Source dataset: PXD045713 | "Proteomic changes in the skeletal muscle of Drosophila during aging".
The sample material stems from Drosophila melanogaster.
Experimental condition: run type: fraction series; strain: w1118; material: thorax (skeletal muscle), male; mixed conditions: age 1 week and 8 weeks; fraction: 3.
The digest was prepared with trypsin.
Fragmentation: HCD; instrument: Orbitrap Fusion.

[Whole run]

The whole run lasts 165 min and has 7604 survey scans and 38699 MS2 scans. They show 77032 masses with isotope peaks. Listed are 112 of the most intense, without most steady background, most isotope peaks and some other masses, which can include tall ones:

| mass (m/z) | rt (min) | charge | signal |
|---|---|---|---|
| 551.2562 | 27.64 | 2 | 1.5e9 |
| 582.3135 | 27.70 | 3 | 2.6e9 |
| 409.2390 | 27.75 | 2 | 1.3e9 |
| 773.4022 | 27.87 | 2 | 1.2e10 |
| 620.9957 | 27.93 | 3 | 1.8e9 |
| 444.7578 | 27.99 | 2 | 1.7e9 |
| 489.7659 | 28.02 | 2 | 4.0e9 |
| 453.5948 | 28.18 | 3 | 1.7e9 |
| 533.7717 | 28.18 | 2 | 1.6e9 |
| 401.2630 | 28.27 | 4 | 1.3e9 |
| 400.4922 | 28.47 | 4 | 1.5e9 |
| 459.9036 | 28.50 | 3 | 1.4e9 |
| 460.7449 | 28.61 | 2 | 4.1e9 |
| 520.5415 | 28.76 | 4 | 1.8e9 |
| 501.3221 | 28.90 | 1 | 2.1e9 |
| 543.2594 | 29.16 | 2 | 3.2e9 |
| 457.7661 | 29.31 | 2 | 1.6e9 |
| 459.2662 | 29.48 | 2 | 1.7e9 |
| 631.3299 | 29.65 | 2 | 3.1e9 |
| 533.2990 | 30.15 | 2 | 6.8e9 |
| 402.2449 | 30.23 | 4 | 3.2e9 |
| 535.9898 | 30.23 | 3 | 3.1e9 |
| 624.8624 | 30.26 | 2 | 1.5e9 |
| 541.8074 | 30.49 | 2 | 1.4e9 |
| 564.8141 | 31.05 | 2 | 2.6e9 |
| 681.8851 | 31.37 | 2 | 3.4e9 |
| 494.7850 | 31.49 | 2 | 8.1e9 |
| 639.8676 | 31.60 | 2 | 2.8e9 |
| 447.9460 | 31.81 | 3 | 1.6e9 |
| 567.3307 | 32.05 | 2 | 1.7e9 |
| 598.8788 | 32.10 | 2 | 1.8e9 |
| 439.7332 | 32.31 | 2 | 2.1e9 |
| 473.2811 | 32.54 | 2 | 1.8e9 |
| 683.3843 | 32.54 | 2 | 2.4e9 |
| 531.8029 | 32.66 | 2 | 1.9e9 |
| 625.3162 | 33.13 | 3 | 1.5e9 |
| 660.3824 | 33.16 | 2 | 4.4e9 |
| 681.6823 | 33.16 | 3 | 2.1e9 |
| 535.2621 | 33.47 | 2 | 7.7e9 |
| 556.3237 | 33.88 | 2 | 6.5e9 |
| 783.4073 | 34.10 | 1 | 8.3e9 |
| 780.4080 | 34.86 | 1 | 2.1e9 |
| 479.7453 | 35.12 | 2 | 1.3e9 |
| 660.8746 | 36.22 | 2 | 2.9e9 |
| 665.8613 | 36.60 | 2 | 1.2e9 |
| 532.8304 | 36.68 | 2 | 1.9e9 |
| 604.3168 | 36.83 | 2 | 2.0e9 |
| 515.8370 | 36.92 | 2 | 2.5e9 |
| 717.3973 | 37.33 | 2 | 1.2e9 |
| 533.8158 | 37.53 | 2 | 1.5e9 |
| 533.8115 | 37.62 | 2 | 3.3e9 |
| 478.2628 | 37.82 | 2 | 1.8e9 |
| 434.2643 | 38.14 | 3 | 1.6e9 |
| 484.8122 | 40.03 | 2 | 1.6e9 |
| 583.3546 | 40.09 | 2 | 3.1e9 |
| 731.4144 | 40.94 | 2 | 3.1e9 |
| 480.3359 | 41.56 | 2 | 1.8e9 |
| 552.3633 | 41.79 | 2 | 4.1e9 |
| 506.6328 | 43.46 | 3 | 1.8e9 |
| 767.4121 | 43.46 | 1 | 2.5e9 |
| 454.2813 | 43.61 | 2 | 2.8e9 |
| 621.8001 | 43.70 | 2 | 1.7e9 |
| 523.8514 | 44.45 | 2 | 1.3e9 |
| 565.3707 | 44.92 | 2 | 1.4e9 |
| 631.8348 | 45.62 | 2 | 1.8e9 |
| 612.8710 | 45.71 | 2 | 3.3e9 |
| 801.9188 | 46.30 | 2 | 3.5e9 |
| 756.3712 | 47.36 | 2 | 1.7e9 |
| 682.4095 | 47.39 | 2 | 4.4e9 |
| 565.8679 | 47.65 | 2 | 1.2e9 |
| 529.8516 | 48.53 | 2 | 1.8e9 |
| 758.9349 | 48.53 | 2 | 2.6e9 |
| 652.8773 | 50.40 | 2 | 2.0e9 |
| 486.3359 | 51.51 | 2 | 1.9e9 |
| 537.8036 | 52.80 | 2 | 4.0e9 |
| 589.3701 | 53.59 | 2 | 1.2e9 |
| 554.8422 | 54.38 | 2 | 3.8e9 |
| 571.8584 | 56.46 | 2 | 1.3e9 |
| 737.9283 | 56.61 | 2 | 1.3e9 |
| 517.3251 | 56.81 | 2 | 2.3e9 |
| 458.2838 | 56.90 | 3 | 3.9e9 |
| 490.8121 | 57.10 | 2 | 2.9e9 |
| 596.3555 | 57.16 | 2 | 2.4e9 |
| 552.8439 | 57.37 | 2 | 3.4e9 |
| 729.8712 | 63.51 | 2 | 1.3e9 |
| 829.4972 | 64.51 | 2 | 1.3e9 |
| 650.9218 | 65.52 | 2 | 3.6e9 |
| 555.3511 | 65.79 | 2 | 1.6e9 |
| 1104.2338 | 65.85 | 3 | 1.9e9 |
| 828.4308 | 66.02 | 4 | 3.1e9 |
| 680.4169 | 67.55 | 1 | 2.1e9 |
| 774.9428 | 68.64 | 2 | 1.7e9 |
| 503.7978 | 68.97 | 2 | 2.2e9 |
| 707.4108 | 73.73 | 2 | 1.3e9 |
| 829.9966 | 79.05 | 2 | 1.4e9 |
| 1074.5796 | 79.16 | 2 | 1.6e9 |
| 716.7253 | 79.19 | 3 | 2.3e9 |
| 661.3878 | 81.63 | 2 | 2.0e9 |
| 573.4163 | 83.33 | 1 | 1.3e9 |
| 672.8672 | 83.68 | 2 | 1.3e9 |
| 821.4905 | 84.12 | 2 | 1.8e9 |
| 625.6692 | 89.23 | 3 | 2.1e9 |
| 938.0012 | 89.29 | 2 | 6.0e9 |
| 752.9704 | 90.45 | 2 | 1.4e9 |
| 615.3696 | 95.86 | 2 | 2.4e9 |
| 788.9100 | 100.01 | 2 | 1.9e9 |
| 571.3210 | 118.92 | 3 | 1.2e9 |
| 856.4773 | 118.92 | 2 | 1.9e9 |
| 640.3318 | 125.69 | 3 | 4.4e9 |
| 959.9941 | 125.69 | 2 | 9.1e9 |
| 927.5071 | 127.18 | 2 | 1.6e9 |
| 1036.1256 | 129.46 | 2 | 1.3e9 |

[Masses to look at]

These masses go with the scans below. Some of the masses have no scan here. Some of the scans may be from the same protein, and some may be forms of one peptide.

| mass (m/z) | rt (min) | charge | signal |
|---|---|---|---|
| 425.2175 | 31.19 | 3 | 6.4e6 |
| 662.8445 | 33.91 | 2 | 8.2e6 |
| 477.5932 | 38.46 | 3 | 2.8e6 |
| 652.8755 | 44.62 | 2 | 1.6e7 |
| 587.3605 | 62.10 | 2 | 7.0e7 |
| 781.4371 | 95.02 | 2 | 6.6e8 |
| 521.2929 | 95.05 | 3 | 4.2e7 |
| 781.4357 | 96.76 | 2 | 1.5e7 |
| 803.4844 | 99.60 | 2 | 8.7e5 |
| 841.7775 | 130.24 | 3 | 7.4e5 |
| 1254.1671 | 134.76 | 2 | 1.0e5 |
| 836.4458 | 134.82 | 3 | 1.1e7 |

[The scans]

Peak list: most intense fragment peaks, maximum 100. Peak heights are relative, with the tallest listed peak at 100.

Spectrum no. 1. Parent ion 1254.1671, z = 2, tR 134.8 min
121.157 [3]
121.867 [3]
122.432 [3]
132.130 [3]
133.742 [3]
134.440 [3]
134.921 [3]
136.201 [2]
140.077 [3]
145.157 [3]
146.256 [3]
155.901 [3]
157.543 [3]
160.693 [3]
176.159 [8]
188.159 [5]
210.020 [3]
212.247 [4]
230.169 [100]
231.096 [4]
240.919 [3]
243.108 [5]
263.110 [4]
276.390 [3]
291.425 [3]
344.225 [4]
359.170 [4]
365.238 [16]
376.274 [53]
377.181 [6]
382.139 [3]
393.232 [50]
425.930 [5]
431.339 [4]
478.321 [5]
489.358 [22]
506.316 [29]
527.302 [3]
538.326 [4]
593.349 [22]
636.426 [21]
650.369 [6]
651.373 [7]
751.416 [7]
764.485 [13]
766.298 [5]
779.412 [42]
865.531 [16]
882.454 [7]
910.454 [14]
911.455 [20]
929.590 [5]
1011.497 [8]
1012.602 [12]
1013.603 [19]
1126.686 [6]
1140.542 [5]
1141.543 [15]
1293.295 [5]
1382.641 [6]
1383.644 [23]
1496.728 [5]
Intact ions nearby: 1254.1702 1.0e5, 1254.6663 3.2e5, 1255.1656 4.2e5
Assignments: 376.274 -> y1, 489.358 -> y2, 636.426 -> y3, 764.485 -> y4, 865.531 -> y5, 1012.602 -> y6, 393.232 -> b1, 506.316 -> b2, 593.349 -> b3, 650.369 -> b4, 779.412 -> b5, 910.454 -> b6, 1011.497 -> b7, 1140.542 -> b8, 1382.641 -> b10, 365.238 -> a1, 478.321 -> a2, 751.416 -> a5, 882.454 -> a6, 231.096 -> internal TE, 243.108 -> internal NQ, 359.170 -> internal FTQ-H2O, 377.181 -> internal FTQ, 230.169 -> whole tag
First choice: [TMT6plex]-YLSGEMTENQIFTQFLK[TMT6plex]
Match confidence: secure
Source protein: MIP06012p (CG10135, Q9VG26)

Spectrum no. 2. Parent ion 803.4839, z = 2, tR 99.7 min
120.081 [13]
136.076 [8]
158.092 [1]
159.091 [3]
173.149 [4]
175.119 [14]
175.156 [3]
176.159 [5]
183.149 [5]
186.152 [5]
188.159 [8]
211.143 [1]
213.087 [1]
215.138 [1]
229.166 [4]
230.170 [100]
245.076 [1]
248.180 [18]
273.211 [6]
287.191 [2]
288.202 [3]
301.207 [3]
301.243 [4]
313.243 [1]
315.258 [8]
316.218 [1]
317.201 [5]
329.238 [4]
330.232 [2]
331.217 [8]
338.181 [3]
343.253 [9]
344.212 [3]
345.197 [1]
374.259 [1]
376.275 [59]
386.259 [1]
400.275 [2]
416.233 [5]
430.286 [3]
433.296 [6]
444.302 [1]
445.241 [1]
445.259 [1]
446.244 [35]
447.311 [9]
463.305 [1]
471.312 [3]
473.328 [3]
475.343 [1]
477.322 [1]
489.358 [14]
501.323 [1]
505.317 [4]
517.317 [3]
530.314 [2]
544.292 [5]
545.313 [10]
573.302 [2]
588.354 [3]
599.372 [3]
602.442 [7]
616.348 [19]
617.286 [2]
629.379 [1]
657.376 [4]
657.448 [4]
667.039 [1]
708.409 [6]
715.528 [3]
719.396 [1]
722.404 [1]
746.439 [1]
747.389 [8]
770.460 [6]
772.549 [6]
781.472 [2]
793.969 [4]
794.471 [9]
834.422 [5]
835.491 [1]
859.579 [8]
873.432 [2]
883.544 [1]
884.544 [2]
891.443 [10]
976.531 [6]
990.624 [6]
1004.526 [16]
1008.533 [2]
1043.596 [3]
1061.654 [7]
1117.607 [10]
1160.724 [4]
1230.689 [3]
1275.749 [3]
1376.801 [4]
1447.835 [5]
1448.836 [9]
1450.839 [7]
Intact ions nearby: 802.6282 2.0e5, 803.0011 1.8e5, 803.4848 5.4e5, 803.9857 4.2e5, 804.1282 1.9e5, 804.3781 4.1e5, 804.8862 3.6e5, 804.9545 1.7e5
Assignments: 376.275 -> y1, 489.358 -> y2, 602.442 -> y3, 715.528 -> y4, 772.549 -> y5, 859.579 -> y6, 990.624 -> y7, 1061.654 -> y8, 1160.724 -> y9, 1275.749 -> y10, 331.217 -> b1, 446.244 -> b2, 545.313 -> b3, 616.348 -> b4, 747.389 -> b5, 834.422 -> b6, 891.443 -> b7, 1004.526 -> b8, 1117.607 -> b9, 1230.689 -> b10, 629.379 -> y10-H2O²⁺, 873.432 -> b7-H2O, 517.317 -> a3, 588.354 -> a4, 719.396 -> a5, 976.531 -> a8, 794.471 -> parent-H2O²⁺, 230.170 -> whole tag
First choice: [TMT6plex]-TDVAMSGLLIK[TMT6plex]
Match confidence: secure
Source protein: Uncharacterized protein, isoform B (Dmel\CG42788, Q9VFD3)

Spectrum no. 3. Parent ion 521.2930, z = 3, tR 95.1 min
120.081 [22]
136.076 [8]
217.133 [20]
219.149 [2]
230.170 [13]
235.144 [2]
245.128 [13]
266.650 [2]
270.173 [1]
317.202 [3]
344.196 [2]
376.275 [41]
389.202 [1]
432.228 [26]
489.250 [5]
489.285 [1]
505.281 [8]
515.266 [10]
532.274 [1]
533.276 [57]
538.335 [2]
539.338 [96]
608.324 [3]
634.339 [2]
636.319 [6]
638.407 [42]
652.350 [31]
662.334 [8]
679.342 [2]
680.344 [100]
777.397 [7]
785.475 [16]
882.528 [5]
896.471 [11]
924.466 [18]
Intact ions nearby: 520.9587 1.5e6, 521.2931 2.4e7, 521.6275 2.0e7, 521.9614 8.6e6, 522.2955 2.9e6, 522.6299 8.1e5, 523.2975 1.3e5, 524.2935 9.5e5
Assignments: 376.275 -> y1, 539.338 -> y2, 270.173 -> y2²⁺, 638.407 -> y3, 785.475 -> y4, 882.528 -> y5, 317.202 -> b1, 432.228 -> b2, 533.276 -> b3, 680.344 -> b4, 777.397 -> b5, 924.466 -> b6, 515.266 -> b3-H2O, 662.334 -> b4-H2O, 505.281 -> a3, 652.350 -> a4, 896.471 -> a6, 217.133 -> internal FP-CO, 245.128 -> internal FP, 344.196 -> internal PFV, 120.081 -> imm(F), 136.076 -> imm(Y), 230.170 -> whole tag
First choice: [TMT6plex]-SDTFPFVYK[TMT6plex]
Match confidence: secure
Source protein: NADH dehydrogenase [ubiquinone] 1 beta subcomplex subunit 7 (ND-B18, Q9VXZ0)

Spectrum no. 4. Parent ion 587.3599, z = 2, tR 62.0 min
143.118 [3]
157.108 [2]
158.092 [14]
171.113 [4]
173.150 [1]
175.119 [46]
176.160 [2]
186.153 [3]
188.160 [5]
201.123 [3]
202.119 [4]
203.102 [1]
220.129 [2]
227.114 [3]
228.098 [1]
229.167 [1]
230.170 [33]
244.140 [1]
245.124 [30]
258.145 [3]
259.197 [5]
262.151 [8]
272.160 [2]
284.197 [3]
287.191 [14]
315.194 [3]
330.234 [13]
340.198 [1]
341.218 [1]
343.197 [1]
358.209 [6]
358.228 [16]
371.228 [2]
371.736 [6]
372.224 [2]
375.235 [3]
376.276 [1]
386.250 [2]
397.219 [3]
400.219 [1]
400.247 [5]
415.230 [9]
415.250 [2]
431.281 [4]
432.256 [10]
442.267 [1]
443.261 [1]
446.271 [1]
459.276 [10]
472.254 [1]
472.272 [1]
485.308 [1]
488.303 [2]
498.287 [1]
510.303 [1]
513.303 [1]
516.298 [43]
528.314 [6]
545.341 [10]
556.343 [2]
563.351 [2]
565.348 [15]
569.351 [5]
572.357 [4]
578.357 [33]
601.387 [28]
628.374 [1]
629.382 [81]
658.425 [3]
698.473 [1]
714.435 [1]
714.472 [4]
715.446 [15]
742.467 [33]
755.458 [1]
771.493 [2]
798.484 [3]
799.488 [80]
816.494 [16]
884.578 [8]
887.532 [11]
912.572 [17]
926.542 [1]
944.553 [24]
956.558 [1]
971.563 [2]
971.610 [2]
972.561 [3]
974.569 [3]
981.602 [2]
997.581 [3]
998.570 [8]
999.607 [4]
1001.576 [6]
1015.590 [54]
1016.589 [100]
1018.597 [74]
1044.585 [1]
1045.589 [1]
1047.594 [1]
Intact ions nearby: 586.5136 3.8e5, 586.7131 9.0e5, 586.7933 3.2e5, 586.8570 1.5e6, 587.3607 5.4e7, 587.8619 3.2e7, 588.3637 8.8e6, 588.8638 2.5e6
Assignments: 175.119 -> y1, 262.151 -> y2, 375.235 -> y3, 432.256 -> y4, 545.341 -> y5, 658.425 -> y6, 715.446 -> y7, 816.494 -> y8, 887.532 -> y9, 287.191 -> b1, 358.228 -> b2, 459.276 -> b3, 516.298 -> b4, 629.382 -> b5, 742.467 -> b6, 799.488 -> b7, 912.572 -> b8, 999.607 -> b9, 157.108 -> y1-H2O, 158.092 -> y1-NH3, 244.140 -> y2-H2O, 245.124 -> y2-NH3, 358.209 -> y3-NH3, 415.230 -> y4-NH3, 528.314 -> y5-NH3, 798.484 -> y8-H2O, 498.287 -> b4-H2O, 981.602 -> b9-H2O, 259.197 -> a1, 330.234 -> a2, 431.281 -> a3, 488.303 -> a4, 601.387 -> a5, 714.472 -> a6, 771.493 -> a7, 884.578 -> a8, 971.610 -> a9, 578.357 -> parent-H2O²⁺, 143.118 -> internal GI-CO, 171.113 -> internal GI, 201.123 -> internal LS, 258.145 -> internal GLS, 272.160 -> internal TGI, 284.197 -> internal GIL, 341.218 -> internal GILG, 343.197 -> internal ATGI, 371.228 -> internal LGLS, 230.170 -> whole tag
First choice: [TMT6plex]-GATGILGLSR
Match confidence: secure
Source protein: MIP06012p (CG10135, Q9VG26)

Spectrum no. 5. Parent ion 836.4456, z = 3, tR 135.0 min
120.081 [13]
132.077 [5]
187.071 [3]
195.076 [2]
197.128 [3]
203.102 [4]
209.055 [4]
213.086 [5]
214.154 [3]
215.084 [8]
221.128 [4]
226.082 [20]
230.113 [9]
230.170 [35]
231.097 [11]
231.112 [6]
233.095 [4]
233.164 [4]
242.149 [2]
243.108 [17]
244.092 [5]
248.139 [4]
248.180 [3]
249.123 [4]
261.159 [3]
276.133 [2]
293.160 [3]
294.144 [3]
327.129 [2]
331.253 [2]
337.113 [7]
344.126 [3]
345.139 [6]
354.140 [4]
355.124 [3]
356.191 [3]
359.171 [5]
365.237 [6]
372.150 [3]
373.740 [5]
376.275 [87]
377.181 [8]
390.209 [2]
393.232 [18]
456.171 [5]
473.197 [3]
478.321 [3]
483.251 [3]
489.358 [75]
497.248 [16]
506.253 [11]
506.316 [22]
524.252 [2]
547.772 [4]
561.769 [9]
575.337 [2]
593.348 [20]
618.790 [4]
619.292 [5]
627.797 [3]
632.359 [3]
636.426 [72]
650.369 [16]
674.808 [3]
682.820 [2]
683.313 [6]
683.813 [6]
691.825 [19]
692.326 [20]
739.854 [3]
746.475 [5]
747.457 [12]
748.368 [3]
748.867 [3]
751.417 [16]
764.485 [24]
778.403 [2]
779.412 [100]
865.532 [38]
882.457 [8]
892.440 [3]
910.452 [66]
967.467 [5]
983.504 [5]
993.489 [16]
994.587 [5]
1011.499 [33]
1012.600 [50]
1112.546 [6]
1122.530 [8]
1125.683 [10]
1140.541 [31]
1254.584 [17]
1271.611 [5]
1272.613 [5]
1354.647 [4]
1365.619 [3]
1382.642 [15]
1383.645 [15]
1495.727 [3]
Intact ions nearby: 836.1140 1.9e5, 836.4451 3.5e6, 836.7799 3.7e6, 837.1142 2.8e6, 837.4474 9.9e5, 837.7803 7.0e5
The same neutral mass as scan 1, in a different charge state and at about the same time. The peaks in common include scan 1's b8, b10, y1, y2, y3, y4, y5 and y6.
Assignments: 376.275 -> y1, 489.358 -> y2, 636.426 -> y3, 764.485 -> y4, 865.532 -> y5, 1012.600 -> y6, 1125.683 -> y7, 393.232 -> b1, 506.316 -> b2, 593.348 -> b3, 650.369 -> b4, 779.412 -> b5, 910.452 -> b6, 1011.499 -> b7, 1140.541 -> b8, 1254.584 -> b9, 1382.642 -> b10, 1495.727 -> b11, 746.475 -> y4-H2O, 747.457 -> y4-NH3, 994.587 -> y6-H2O, 575.337 -> b3-H2O, 632.359 -> b4-H2O, 892.440 -> b6-H2O, 993.489 -> b7-H2O, 1122.530 -> b8-H2O, 1365.619 -> b10-NH3, 365.237 -> a1, 478.321 -> a2, 751.417 -> a5, 882.457 -> a6, 983.504 -> a7, 1112.546 -> a8, 1354.647 -> a10, 187.071 -> internal GE, 203.102 -> internal TE-CO, 213.086 -> internal TE-H2O, 214.154 -> internal QI-CO, 215.084 -> internal MT-H2O, 221.128 -> internal FT-CO, 226.082 -> internal EN-H2O, 230.113 -> internal TQ, 231.097 -> internal TE, 231.112 -> internal FT-H2O, 233.095 -> internal MT, 233.164 -> internal IF-CO, 242.149 -> internal QI, 243.108 -> internal NQ, 244.092 -> internal EN, 248.139 -> internal QF-CO, 249.123 -> internal FT, 261.159 -> internal IF, 276.133 -> internal QF, 327.129 -> internal TEN-H2O, 345.139 -> internal TEN, 354.140 -> internal ENQ-H2O, 356.191 -> internal NQI, 359.171 -> internal FTQ-H2O, 372.150 -> internal ENQ, 377.181 -> internal FTQ, 473.197 -> internal TENQ, 524.252 -> internal FTQF, 120.081 -> imm(F), 230.170 -> whole tag, 1383.645 -> b10 iso1
First choice: [TMT6plex]-YLSGEMTENQIFTQFLK[TMT6plex]
Match confidence: secure
Source protein: MIP06012p (CG10135, Q9VG26)

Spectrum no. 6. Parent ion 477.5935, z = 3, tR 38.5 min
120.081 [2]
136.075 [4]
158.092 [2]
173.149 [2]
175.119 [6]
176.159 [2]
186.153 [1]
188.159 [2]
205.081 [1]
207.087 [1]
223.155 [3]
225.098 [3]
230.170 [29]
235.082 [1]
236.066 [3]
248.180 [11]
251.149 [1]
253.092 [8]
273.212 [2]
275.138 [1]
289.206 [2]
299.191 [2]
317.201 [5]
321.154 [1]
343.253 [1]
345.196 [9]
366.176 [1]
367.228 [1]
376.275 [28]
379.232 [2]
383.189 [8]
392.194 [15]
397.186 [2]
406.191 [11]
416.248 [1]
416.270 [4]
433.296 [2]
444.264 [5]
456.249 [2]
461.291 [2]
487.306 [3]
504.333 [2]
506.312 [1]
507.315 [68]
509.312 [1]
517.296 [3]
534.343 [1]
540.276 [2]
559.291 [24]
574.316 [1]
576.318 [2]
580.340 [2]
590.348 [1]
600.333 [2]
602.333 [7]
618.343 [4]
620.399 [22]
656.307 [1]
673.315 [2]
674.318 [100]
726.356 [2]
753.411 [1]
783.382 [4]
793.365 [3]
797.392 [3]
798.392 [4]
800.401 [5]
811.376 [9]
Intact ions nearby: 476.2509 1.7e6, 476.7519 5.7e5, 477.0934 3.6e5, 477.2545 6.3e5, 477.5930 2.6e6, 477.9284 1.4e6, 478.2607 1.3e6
Assignments: 376.275 -> y1, 507.315 -> y2, 620.399 -> y3, 379.232 -> y4²⁺, 345.196 -> b1, 444.264 -> b2, 559.291 -> b3, 674.318 -> b4, 811.376 -> b5, 406.191 -> b5²⁺, 656.307 -> b4-H2O, 793.365 -> b5-H2O, 397.186 -> b5-H2O²⁺, 317.201 -> a1, 416.270 -> a2, 783.382 -> a5, 223.155 -> internal HI-CO, 225.098 -> internal DH-CO, 251.149 -> internal HI, 253.092 -> internal DH, 366.176 -> internal DHI, 230.170 -> whole tag
First choice: [TMT6plex]-DVDDHIMK[TMT6plex]
Match confidence: secure
Source protein: Putative helicase Ski2 (tst, Q9BI21)

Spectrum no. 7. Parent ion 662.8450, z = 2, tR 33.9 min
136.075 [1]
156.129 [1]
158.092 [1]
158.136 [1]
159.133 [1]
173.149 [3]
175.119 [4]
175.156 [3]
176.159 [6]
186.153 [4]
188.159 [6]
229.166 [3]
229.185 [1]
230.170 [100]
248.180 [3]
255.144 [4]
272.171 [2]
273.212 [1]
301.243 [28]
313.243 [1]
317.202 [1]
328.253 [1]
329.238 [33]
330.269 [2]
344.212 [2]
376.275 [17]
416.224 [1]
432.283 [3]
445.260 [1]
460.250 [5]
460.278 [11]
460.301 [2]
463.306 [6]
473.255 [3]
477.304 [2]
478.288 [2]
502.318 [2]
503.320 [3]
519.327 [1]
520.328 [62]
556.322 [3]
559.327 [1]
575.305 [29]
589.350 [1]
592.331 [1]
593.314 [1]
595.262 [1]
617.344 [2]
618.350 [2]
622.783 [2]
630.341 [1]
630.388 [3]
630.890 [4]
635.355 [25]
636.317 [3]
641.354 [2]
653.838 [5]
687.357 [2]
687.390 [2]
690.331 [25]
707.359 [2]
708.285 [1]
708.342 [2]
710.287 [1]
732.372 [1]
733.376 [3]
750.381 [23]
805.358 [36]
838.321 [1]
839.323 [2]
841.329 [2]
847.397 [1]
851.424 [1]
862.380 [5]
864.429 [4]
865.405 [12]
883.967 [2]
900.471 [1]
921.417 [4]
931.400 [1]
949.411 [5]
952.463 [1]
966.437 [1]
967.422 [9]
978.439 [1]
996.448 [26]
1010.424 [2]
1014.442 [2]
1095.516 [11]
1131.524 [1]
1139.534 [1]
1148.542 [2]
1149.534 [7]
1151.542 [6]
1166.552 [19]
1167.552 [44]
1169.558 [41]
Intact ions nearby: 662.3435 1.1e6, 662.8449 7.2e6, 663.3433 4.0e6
Assignments: 376.275 -> y1, 463.306 -> y2, 520.328 -> y3, 635.355 -> y4, 750.381 -> y5, 865.405 -> y6, 996.448 -> y7, 329.238 -> b1, 460.278 -> b2, 575.305 -> b3, 690.331 -> b4, 805.358 -> b5, 862.380 -> b6, 949.411 -> b7, 502.318 -> y3-H2O, 617.344 -> y4-H2O, 732.372 -> y5-H2O, 847.397 -> y6-H2O, 978.439 -> y7-H2O, 931.400 -> b7-H2O, 301.243 -> a1, 432.283 -> a2, 921.417 -> a7, 653.838 -> parent-H2O²⁺, 230.170 -> whole tag
First choice: [TMT6plex]-VMDDDGSK[TMT6plex]
Match confidence: secure
Source protein: MIP06012p (CG10135, Q9VG26)

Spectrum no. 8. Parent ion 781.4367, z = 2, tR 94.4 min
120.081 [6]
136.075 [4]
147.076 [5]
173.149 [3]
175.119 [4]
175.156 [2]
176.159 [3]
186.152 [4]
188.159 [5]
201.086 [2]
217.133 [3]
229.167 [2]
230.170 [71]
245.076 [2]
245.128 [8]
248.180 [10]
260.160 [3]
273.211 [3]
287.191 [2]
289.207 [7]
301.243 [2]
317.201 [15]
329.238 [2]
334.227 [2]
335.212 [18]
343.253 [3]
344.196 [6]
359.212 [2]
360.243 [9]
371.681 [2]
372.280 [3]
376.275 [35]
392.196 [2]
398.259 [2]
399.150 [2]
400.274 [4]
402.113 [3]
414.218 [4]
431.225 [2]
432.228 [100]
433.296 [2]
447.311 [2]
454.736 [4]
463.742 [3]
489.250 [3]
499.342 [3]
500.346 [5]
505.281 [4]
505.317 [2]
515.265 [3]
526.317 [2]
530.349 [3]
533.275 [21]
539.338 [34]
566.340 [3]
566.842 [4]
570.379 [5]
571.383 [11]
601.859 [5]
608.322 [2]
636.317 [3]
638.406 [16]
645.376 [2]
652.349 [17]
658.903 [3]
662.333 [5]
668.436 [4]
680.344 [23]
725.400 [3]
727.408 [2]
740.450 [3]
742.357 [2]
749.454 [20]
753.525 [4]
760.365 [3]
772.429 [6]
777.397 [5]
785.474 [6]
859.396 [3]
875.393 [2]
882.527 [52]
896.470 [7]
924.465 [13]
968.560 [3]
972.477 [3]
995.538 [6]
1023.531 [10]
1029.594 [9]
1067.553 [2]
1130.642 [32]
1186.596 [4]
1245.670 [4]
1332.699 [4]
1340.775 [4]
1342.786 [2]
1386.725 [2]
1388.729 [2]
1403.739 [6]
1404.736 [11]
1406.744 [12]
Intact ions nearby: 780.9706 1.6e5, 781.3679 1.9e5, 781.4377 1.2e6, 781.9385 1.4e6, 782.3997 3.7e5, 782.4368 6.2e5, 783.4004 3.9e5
Same neutral mass as scan 3, in a different charge state. Shared peaks include that scan's b4, b5, b6, y1, y2, y3, y4 and y5.
Assignments: 376.275 -> y1, 539.338 -> y2, 638.406 -> y3, 785.474 -> y4, 882.527 -> y5, 1029.594 -> y6, 1130.642 -> y7, 1245.670 -> y8, 317.201 -> b1, 432.228 -> b2, 533.275 -> b3, 680.344 -> b4, 777.397 -> b5, 924.465 -> b6, 1023.531 -> b7, 1186.596 -> b8, 414.218 -> b2-H2O, 515.265 -> b3-H2O, 662.333 -> b4-H2O, 289.207 -> a1, 505.281 -> a3, 652.349 -> a4, 896.470 -> a6, 995.538 -> a7, 772.429 -> parent-H2O²⁺, 217.133 -> internal FP-CO, 245.128 -> internal FP, 344.196 -> internal PFV, 392.196 -> internal FPF, 120.081 -> imm(F), 136.075 -> imm(Y), 230.170 -> whole tag
First choice: [TMT6plex]-SDTFPFVYK[TMT6plex]
Match confidence: secure
Source protein: NADH dehydrogenase [ubiquinone] 1 beta subcomplex subunit 7 (ND-B18, Q9VXZ0)

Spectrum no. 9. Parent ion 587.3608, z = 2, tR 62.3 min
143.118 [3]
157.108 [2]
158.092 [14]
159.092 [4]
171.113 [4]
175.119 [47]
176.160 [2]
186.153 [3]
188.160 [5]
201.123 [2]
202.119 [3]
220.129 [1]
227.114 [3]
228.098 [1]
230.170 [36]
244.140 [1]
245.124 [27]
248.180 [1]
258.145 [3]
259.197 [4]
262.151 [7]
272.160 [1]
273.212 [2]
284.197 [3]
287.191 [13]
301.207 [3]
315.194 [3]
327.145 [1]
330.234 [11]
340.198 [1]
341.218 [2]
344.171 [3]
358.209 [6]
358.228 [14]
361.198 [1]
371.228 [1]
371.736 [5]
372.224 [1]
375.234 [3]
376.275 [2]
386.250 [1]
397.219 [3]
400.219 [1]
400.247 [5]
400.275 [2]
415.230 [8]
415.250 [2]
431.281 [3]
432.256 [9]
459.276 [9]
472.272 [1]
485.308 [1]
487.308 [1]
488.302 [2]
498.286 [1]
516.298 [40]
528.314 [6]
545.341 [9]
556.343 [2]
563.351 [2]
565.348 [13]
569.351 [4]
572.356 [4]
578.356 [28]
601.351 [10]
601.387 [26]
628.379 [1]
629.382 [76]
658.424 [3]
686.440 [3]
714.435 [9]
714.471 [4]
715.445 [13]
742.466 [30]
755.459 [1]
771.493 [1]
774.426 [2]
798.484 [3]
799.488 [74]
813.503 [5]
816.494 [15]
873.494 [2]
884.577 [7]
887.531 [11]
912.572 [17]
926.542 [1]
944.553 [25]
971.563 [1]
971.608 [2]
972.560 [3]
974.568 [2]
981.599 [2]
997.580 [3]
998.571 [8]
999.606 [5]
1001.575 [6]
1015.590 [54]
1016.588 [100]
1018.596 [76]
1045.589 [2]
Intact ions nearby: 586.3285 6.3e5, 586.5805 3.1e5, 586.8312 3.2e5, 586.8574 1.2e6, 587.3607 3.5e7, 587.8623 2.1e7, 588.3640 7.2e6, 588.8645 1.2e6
The same precursor as scan 4 and at about the same time. Recurring here: that scan's y2, y3, y4, y5, y6, y7, y8 and y9.
Assignments: 175.119 -> y1, 262.151 -> y2, 375.234 -> y3, 432.256 -> y4, 545.341 -> y5, 658.424 -> y6, 715.445 -> y7, 816.494 -> y8, 887.531 -> y9, 287.191 -> b1, 358.228 -> b2, 459.276 -> b3, 516.298 -> b4, 629.382 -> b5, 742.466 -> b6, 799.488 -> b7, 912.572 -> b8, 999.606 -> b9, 157.108 -> y1-H2O, 158.092 -> y1-NH3, 244.140 -> y2-H2O, 245.124 -> y2-NH3, 358.209 -> y3-NH3, 415.230 -> y4-NH3, 528.314 -> y5-NH3, 798.484 -> y8-H2O, 498.286 -> b4-H2O, 981.599 -> b9-H2O, 259.197 -> a1, 330.234 -> a2, 431.281 -> a3, 488.302 -> a4, 601.387 -> a5, 714.471 -> a6, 771.493 -> a7, 884.577 -> a8, 971.608 -> a9, 578.356 -> parent-H2O²⁺, 143.118 -> internal GI-CO, 171.113 -> internal GI, 201.123 -> internal LS, 258.145 -> internal GLS, 272.160 -> internal TGI, 284.197 -> internal GIL, 341.218 -> internal GILG, 371.228 -> internal LGLS, 230.170 -> whole tag
First choice: [TMT6plex]-GATGILGLSR
Match confidence: secure
Source protein: MIP06012p (CG10135, Q9VG26)

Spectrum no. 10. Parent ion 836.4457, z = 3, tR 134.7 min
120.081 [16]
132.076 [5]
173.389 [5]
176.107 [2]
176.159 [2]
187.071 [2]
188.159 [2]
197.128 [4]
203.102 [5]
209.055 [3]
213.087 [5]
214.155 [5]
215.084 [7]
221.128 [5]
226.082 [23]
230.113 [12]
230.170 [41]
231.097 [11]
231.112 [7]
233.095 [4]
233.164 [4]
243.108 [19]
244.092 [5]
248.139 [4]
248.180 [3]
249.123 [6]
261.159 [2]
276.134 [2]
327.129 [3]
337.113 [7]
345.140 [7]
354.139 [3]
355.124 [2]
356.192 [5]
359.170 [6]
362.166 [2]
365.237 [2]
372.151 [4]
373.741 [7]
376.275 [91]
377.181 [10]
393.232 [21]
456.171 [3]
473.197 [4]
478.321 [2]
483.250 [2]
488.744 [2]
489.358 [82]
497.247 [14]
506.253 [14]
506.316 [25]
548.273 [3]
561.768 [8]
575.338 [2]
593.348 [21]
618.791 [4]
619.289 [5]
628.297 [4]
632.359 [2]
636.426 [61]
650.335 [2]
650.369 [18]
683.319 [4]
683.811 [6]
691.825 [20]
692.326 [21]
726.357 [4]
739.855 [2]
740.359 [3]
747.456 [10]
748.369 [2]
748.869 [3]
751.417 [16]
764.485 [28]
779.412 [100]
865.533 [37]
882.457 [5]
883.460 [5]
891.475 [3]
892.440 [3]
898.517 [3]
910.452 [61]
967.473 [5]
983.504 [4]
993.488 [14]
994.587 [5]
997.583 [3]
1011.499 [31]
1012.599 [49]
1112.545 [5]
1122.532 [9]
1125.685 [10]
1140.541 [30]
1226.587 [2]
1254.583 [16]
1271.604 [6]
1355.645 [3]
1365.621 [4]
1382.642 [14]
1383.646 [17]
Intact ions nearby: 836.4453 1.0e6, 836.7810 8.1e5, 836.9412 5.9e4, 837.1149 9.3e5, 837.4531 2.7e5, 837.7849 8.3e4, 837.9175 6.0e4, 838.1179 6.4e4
Same precursor as scan 5 and at about the same time. The peaks in common include that scan's b10, y1, y2, y3, y4, y5, y6 and y7.
Assignments: 376.275 -> y1, 489.358 -> y2, 636.426 -> y3, 764.485 -> y4, 865.533 -> y5, 1012.599 -> y6, 1125.685 -> y7, 393.232 -> b1, 506.316 -> b2, 593.348 -> b3, 650.369 -> b4, 779.412 -> b5, 910.452 -> b6, 1011.499 -> b7, 1140.541 -> b8, 1254.583 -> b9, 1382.642 -> b10, 747.456 -> y4-NH3, 994.587 -> y6-H2O, 575.338 -> b3-H2O, 632.359 -> b4-H2O, 892.440 -> b6-H2O, 993.488 -> b7-H2O, 1122.532 -> b8-H2O, 1365.621 -> b10-NH3, 365.237 -> a1, 478.321 -> a2, 751.417 -> a5, 882.457 -> a6, 983.504 -> a7, 1112.545 -> a8, 1226.587 -> a9, 187.071 -> internal GE, 203.102 -> internal TE-CO, 213.087 -> internal TE-H2O, 215.084 -> internal MT-H2O, 221.128 -> internal FT-CO, 226.082 -> internal EN-H2O, 230.113 -> internal TQ, 231.097 -> internal TE, 231.112 -> internal FT-H2O, 233.095 -> internal MT, 233.164 -> internal IF-CO, 243.108 -> internal NQ, 244.092 -> internal EN, 248.139 -> internal QF-CO, 249.123 -> internal FT, 261.159 -> internal IF, 276.134 -> internal QF, 327.129 -> internal TEN-H2O, 345.140 -> internal TEN, 354.139 -> internal ENQ-H2O, 356.192 -> internal NQI, 359.170 -> internal FTQ-H2O, 372.151 -> internal ENQ, 377.181 -> internal FTQ, 473.197 -> internal TENQ, 120.081 -> imm(F), 230.170 -> whole tag, 883.460 -> a6 iso1, 1383.646 -> b10 iso1
First choice: [TMT6plex]-YLSGEMTENQIFTQFLK[TMT6plex]
Match confidence: secure
Source protein: MIP06012p (CG10135, Q9VG26)

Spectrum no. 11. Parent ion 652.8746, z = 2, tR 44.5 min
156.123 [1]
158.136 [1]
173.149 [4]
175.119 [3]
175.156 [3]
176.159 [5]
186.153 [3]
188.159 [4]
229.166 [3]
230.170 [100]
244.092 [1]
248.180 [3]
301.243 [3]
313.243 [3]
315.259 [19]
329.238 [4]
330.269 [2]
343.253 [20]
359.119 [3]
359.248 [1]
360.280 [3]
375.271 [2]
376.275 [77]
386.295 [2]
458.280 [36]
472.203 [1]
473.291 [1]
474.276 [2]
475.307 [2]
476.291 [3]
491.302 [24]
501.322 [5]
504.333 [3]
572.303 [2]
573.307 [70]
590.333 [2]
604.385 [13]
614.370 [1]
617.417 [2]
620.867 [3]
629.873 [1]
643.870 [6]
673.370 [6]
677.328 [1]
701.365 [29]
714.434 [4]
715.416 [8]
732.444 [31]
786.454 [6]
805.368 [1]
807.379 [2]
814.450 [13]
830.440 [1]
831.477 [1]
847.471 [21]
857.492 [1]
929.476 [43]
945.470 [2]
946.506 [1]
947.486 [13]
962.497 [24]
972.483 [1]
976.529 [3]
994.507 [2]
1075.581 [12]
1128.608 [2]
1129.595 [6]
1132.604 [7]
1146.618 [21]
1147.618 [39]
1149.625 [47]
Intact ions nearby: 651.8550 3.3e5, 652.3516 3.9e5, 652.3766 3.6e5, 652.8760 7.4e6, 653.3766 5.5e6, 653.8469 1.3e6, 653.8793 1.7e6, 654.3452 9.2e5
Assignments: 376.275 -> y1, 491.302 -> y2, 604.385 -> y3, 732.444 -> y4, 847.471 -> y5, 962.497 -> y6, 343.253 -> b1, 458.280 -> b2, 573.307 -> b3, 701.365 -> b4, 814.450 -> b5, 929.476 -> b6, 359.248 -> y1-NH3, 473.291 -> y2-H2O, 474.276 -> y2-NH3, 714.434 -> y4-H2O, 715.416 -> y4-NH3, 830.440 -> y5-NH3, 945.470 -> y6-NH3, 315.259 -> a1, 673.370 -> a4, 786.454 -> a5, 643.870 -> parent-H2O²⁺, 244.092 -> internal DQ, 359.119 -> internal DDQ, 472.203 -> internal DDQI, 230.170 -> whole tag
First choice: [TMT6plex]-IDDQIDK[TMT6plex]
Match confidence: secure
Source protein: Calcium-dependent secretion activator (Cadps, Q9NHE5)

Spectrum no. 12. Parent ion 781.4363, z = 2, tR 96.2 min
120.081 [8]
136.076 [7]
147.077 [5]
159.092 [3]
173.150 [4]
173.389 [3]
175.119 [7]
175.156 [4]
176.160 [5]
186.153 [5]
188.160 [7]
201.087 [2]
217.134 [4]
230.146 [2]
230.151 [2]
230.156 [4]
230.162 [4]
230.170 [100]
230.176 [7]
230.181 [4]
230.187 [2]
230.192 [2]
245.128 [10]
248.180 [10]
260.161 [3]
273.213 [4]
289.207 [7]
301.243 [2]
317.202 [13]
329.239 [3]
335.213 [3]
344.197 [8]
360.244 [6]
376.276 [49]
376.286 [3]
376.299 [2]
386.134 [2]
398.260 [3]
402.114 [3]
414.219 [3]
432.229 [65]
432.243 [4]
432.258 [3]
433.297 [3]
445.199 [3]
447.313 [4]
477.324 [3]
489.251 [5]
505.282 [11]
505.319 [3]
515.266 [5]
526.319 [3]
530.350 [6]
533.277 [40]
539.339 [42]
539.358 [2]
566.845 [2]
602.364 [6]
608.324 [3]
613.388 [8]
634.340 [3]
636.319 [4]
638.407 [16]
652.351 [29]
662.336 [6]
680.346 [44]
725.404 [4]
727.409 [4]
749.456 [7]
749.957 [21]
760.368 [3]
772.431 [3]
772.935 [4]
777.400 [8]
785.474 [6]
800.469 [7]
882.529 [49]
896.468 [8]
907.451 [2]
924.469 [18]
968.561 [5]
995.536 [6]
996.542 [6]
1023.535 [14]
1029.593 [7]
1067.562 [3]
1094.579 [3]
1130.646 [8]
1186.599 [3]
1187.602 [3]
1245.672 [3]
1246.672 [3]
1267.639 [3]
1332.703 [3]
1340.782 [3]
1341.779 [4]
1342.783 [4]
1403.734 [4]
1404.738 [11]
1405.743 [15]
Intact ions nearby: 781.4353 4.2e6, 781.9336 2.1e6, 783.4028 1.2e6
Same precursor as scan 8, but 2 min later. Recurring here: scan 8's y1, y2, y3, y4, y5, y6, y7 and y8.
Assignments: 376.276 -> y1, 539.339 -> y2, 638.407 -> y3, 785.474 -> y4, 882.529 -> y5, 1029.593 -> y6, 1130.646 -> y7, 1245.672 -> y8, 317.202 -> b1, 432.229 -> b2, 533.277 -> b3, 680.346 -> b4, 777.400 -> b5, 924.469 -> b6, 1023.535 -> b7, 1186.599 -> b8, 414.219 -> b2-H2O, 515.266 -> b3-H2O, 662.336 -> b4-H2O, 289.207 -> a1, 505.282 -> a3, 652.351 -> a4, 896.468 -> a6, 995.536 -> a7, 772.431 -> parent-H2O²⁺, 217.134 -> internal FP-CO, 245.128 -> internal FP, 344.197 -> internal PFV, 120.081 -> imm(F), 136.076 -> imm(Y), 230.170 -> whole tag, 772.935 -> parent-H2O²⁺ iso1, 996.542 -> a7 iso1, 1187.602 -> b8 iso1, 1246.672 -> y8 iso1
First choice: [TMT6plex]-SDTFPFVYK[TMT6plex]
Match confidence: secure
Source protein: NADH dehydrogenase [ubiquinone] 1 beta subcomplex subunit 7 (ND-B18, Q9VXZ0)

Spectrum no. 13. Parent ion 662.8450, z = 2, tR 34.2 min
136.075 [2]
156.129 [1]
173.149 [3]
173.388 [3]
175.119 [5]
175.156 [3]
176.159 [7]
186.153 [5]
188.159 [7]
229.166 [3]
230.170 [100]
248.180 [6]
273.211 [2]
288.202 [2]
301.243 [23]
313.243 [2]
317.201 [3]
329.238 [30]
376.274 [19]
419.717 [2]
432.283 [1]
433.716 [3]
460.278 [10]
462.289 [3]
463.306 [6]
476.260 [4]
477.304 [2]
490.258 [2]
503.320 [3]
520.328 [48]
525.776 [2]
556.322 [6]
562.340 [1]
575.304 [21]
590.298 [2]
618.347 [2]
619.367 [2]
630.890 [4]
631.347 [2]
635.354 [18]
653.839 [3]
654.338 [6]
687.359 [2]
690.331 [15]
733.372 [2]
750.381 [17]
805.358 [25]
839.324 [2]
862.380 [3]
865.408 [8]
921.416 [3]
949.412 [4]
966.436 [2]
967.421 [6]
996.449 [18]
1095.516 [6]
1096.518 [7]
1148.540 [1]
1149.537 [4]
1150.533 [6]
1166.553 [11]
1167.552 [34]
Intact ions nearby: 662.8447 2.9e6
Same precursor as scan 7 and at about the same time. Shared peaks include scan 7's b7, y1, y2, y3, y4, y5, y6 and y7.
Assignments: 376.274 -> y1, 463.306 -> y2, 520.328 -> y3, 635.354 -> y4, 750.381 -> y5, 865.408 -> y6, 996.449 -> y7, 329.238 -> b1, 460.278 -> b2, 575.304 -> b3, 690.331 -> b4, 805.358 -> b5, 862.380 -> b6, 949.412 -> b7, 301.243 -> a1, 432.283 -> a2, 921.416 -> a7, 653.839 -> parent-H2O²⁺, 230.170 -> whole tag
First choice: [TMT6plex]-VMDDDGSK[TMT6plex]
Match confidence: secure
Source protein: MIP06012p (CG10135, Q9VG26)

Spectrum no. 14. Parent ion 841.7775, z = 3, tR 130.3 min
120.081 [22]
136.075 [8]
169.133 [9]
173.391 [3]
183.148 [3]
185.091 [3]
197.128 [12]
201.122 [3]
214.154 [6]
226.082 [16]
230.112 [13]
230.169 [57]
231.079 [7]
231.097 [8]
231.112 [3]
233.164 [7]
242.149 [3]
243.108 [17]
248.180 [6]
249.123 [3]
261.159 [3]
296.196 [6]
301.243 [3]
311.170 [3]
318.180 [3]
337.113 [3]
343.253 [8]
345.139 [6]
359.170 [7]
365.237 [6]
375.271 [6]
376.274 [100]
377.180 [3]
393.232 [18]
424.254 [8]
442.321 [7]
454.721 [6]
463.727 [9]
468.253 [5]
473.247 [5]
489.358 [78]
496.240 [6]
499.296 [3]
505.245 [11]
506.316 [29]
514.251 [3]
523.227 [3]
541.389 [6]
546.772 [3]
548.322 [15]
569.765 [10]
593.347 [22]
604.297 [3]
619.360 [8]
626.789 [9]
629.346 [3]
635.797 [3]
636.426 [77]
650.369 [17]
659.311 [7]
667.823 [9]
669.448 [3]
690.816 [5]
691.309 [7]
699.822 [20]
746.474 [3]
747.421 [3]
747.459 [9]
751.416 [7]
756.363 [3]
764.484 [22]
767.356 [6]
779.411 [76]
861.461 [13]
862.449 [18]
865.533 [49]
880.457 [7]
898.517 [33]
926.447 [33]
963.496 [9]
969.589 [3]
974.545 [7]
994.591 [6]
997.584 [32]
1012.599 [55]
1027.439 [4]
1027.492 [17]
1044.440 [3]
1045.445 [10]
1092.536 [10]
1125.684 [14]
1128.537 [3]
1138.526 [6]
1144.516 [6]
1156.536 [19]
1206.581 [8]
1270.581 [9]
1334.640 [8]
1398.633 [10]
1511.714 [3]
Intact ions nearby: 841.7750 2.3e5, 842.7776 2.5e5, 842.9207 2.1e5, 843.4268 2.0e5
Relative to scan 1, the neutral mass is about 15.99 Da heavier. Recurring here: that scan's b4, b5, y1, y2, y3, y4, y5 and y6. Moved by the same mass: that scan's b6 to 926.447, b7 to 1027.492, b8 to 1156.536, b10 to 1398.633.
Assignments: 376.274 -> y1, 489.358 -> y2, 636.426 -> y3, 764.484 -> y4, 865.533 -> y5, 1012.599 -> y6, 1125.684 -> y7, 393.232 -> b1, 506.316 -> b2, 593.347 -> b3, 650.369 -> b4, 779.411 -> b5, 926.447 -> b6, 1027.492 -> b7, 1156.536 -> b8, 1270.581 -> b9, 1398.633 -> b10, 1511.714 -> b11, 746.474 -> y4-H2O, 747.459 -> y4-NH3, 994.591 -> y6-H2O, 862.449 -> b6-CH4SO, 963.496 -> b7-CH4SO, 1092.536 -> b8-CH4SO, 1138.526 -> b8-H2O, 1206.581 -> b9-CH4SO, 1334.640 -> b10-CH4SO, 365.237 -> a1, 751.416 -> a5, 1128.537 -> a8, 201.122 -> internal LS, 214.154 -> internal QI-CO, 230.112 -> internal TQ, 231.097 -> internal TE, 231.112 -> internal FT-H2O, 233.164 -> internal IF-CO, 242.149 -> internal QI, 243.108 -> internal NQ, 249.123 -> internal FT, 261.159 -> internal IF, 345.139 -> internal TEN, 359.170 -> internal FTQ-H2O, 377.180 -> internal FTQ, 120.081 -> imm(F), 136.075 -> imm(Y), 230.169 -> whole tag
First choice: [TMT6plex]-YLSGEM[Oxidation]TENQIFTQFLK[TMT6plex]
Match confidence: secure
Source protein: MIP06012p (CG10135, Q9VG26)

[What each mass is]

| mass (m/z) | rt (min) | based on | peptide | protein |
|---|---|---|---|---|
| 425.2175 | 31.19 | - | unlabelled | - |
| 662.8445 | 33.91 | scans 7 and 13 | [TMT6plex]-VMDDDGSK[TMT6plex] | MIP06012p (Q9VG26) |
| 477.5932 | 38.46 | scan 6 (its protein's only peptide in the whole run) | [TMT6plex]-DVDDHIMK[TMT6plex] | tst (rests on one peptide) |
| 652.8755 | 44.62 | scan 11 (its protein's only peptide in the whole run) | [TMT6plex]-IDDQIDK[TMT6plex] | Cadps (rests on one peptide) |
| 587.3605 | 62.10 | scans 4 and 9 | [TMT6plex]-GATGILGLSR | MIP06012p (Q9VG26) |
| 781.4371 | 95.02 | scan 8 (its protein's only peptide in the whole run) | [TMT6plex]-SDTFPFVYK[TMT6plex] | ND-B18 (rests on one peptide) |
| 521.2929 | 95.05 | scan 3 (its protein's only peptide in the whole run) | [TMT6plex]-SDTFPFVYK[TMT6plex] | ND-B18 (rests on one peptide) |
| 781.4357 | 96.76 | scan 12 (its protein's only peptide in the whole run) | [TMT6plex]-SDTFPFVYK[TMT6plex] | ND-B18 (rests on one peptide) |
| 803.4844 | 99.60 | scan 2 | [TMT6plex]-TDVAMSGLLIK[TMT6plex] | Uncharacterized protein, isoform B (Q9VFD3) |
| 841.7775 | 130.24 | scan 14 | [TMT6plex]-YLSGEM[Oxidation]TENQIFTQFLK[TMT6plex] | MIP06012p (Q9VG26) |
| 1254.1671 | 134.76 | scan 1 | [TMT6plex]-YLSGEMTENQIFTQFLK[TMT6plex] | MIP06012p (Q9VG26) |
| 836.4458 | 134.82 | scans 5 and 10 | [TMT6plex]-YLSGEMTENQIFTQFLK[TMT6plex] | MIP06012p (Q9VG26) |

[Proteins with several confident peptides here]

- Scans 1, 4, 5, 7, 9, 10, 13 and 14: 3 peptides of MIP06012p (CG10135, Q9VG26). These scans cover residues 41-50, 54-61 and 152-168 of its 213 residues.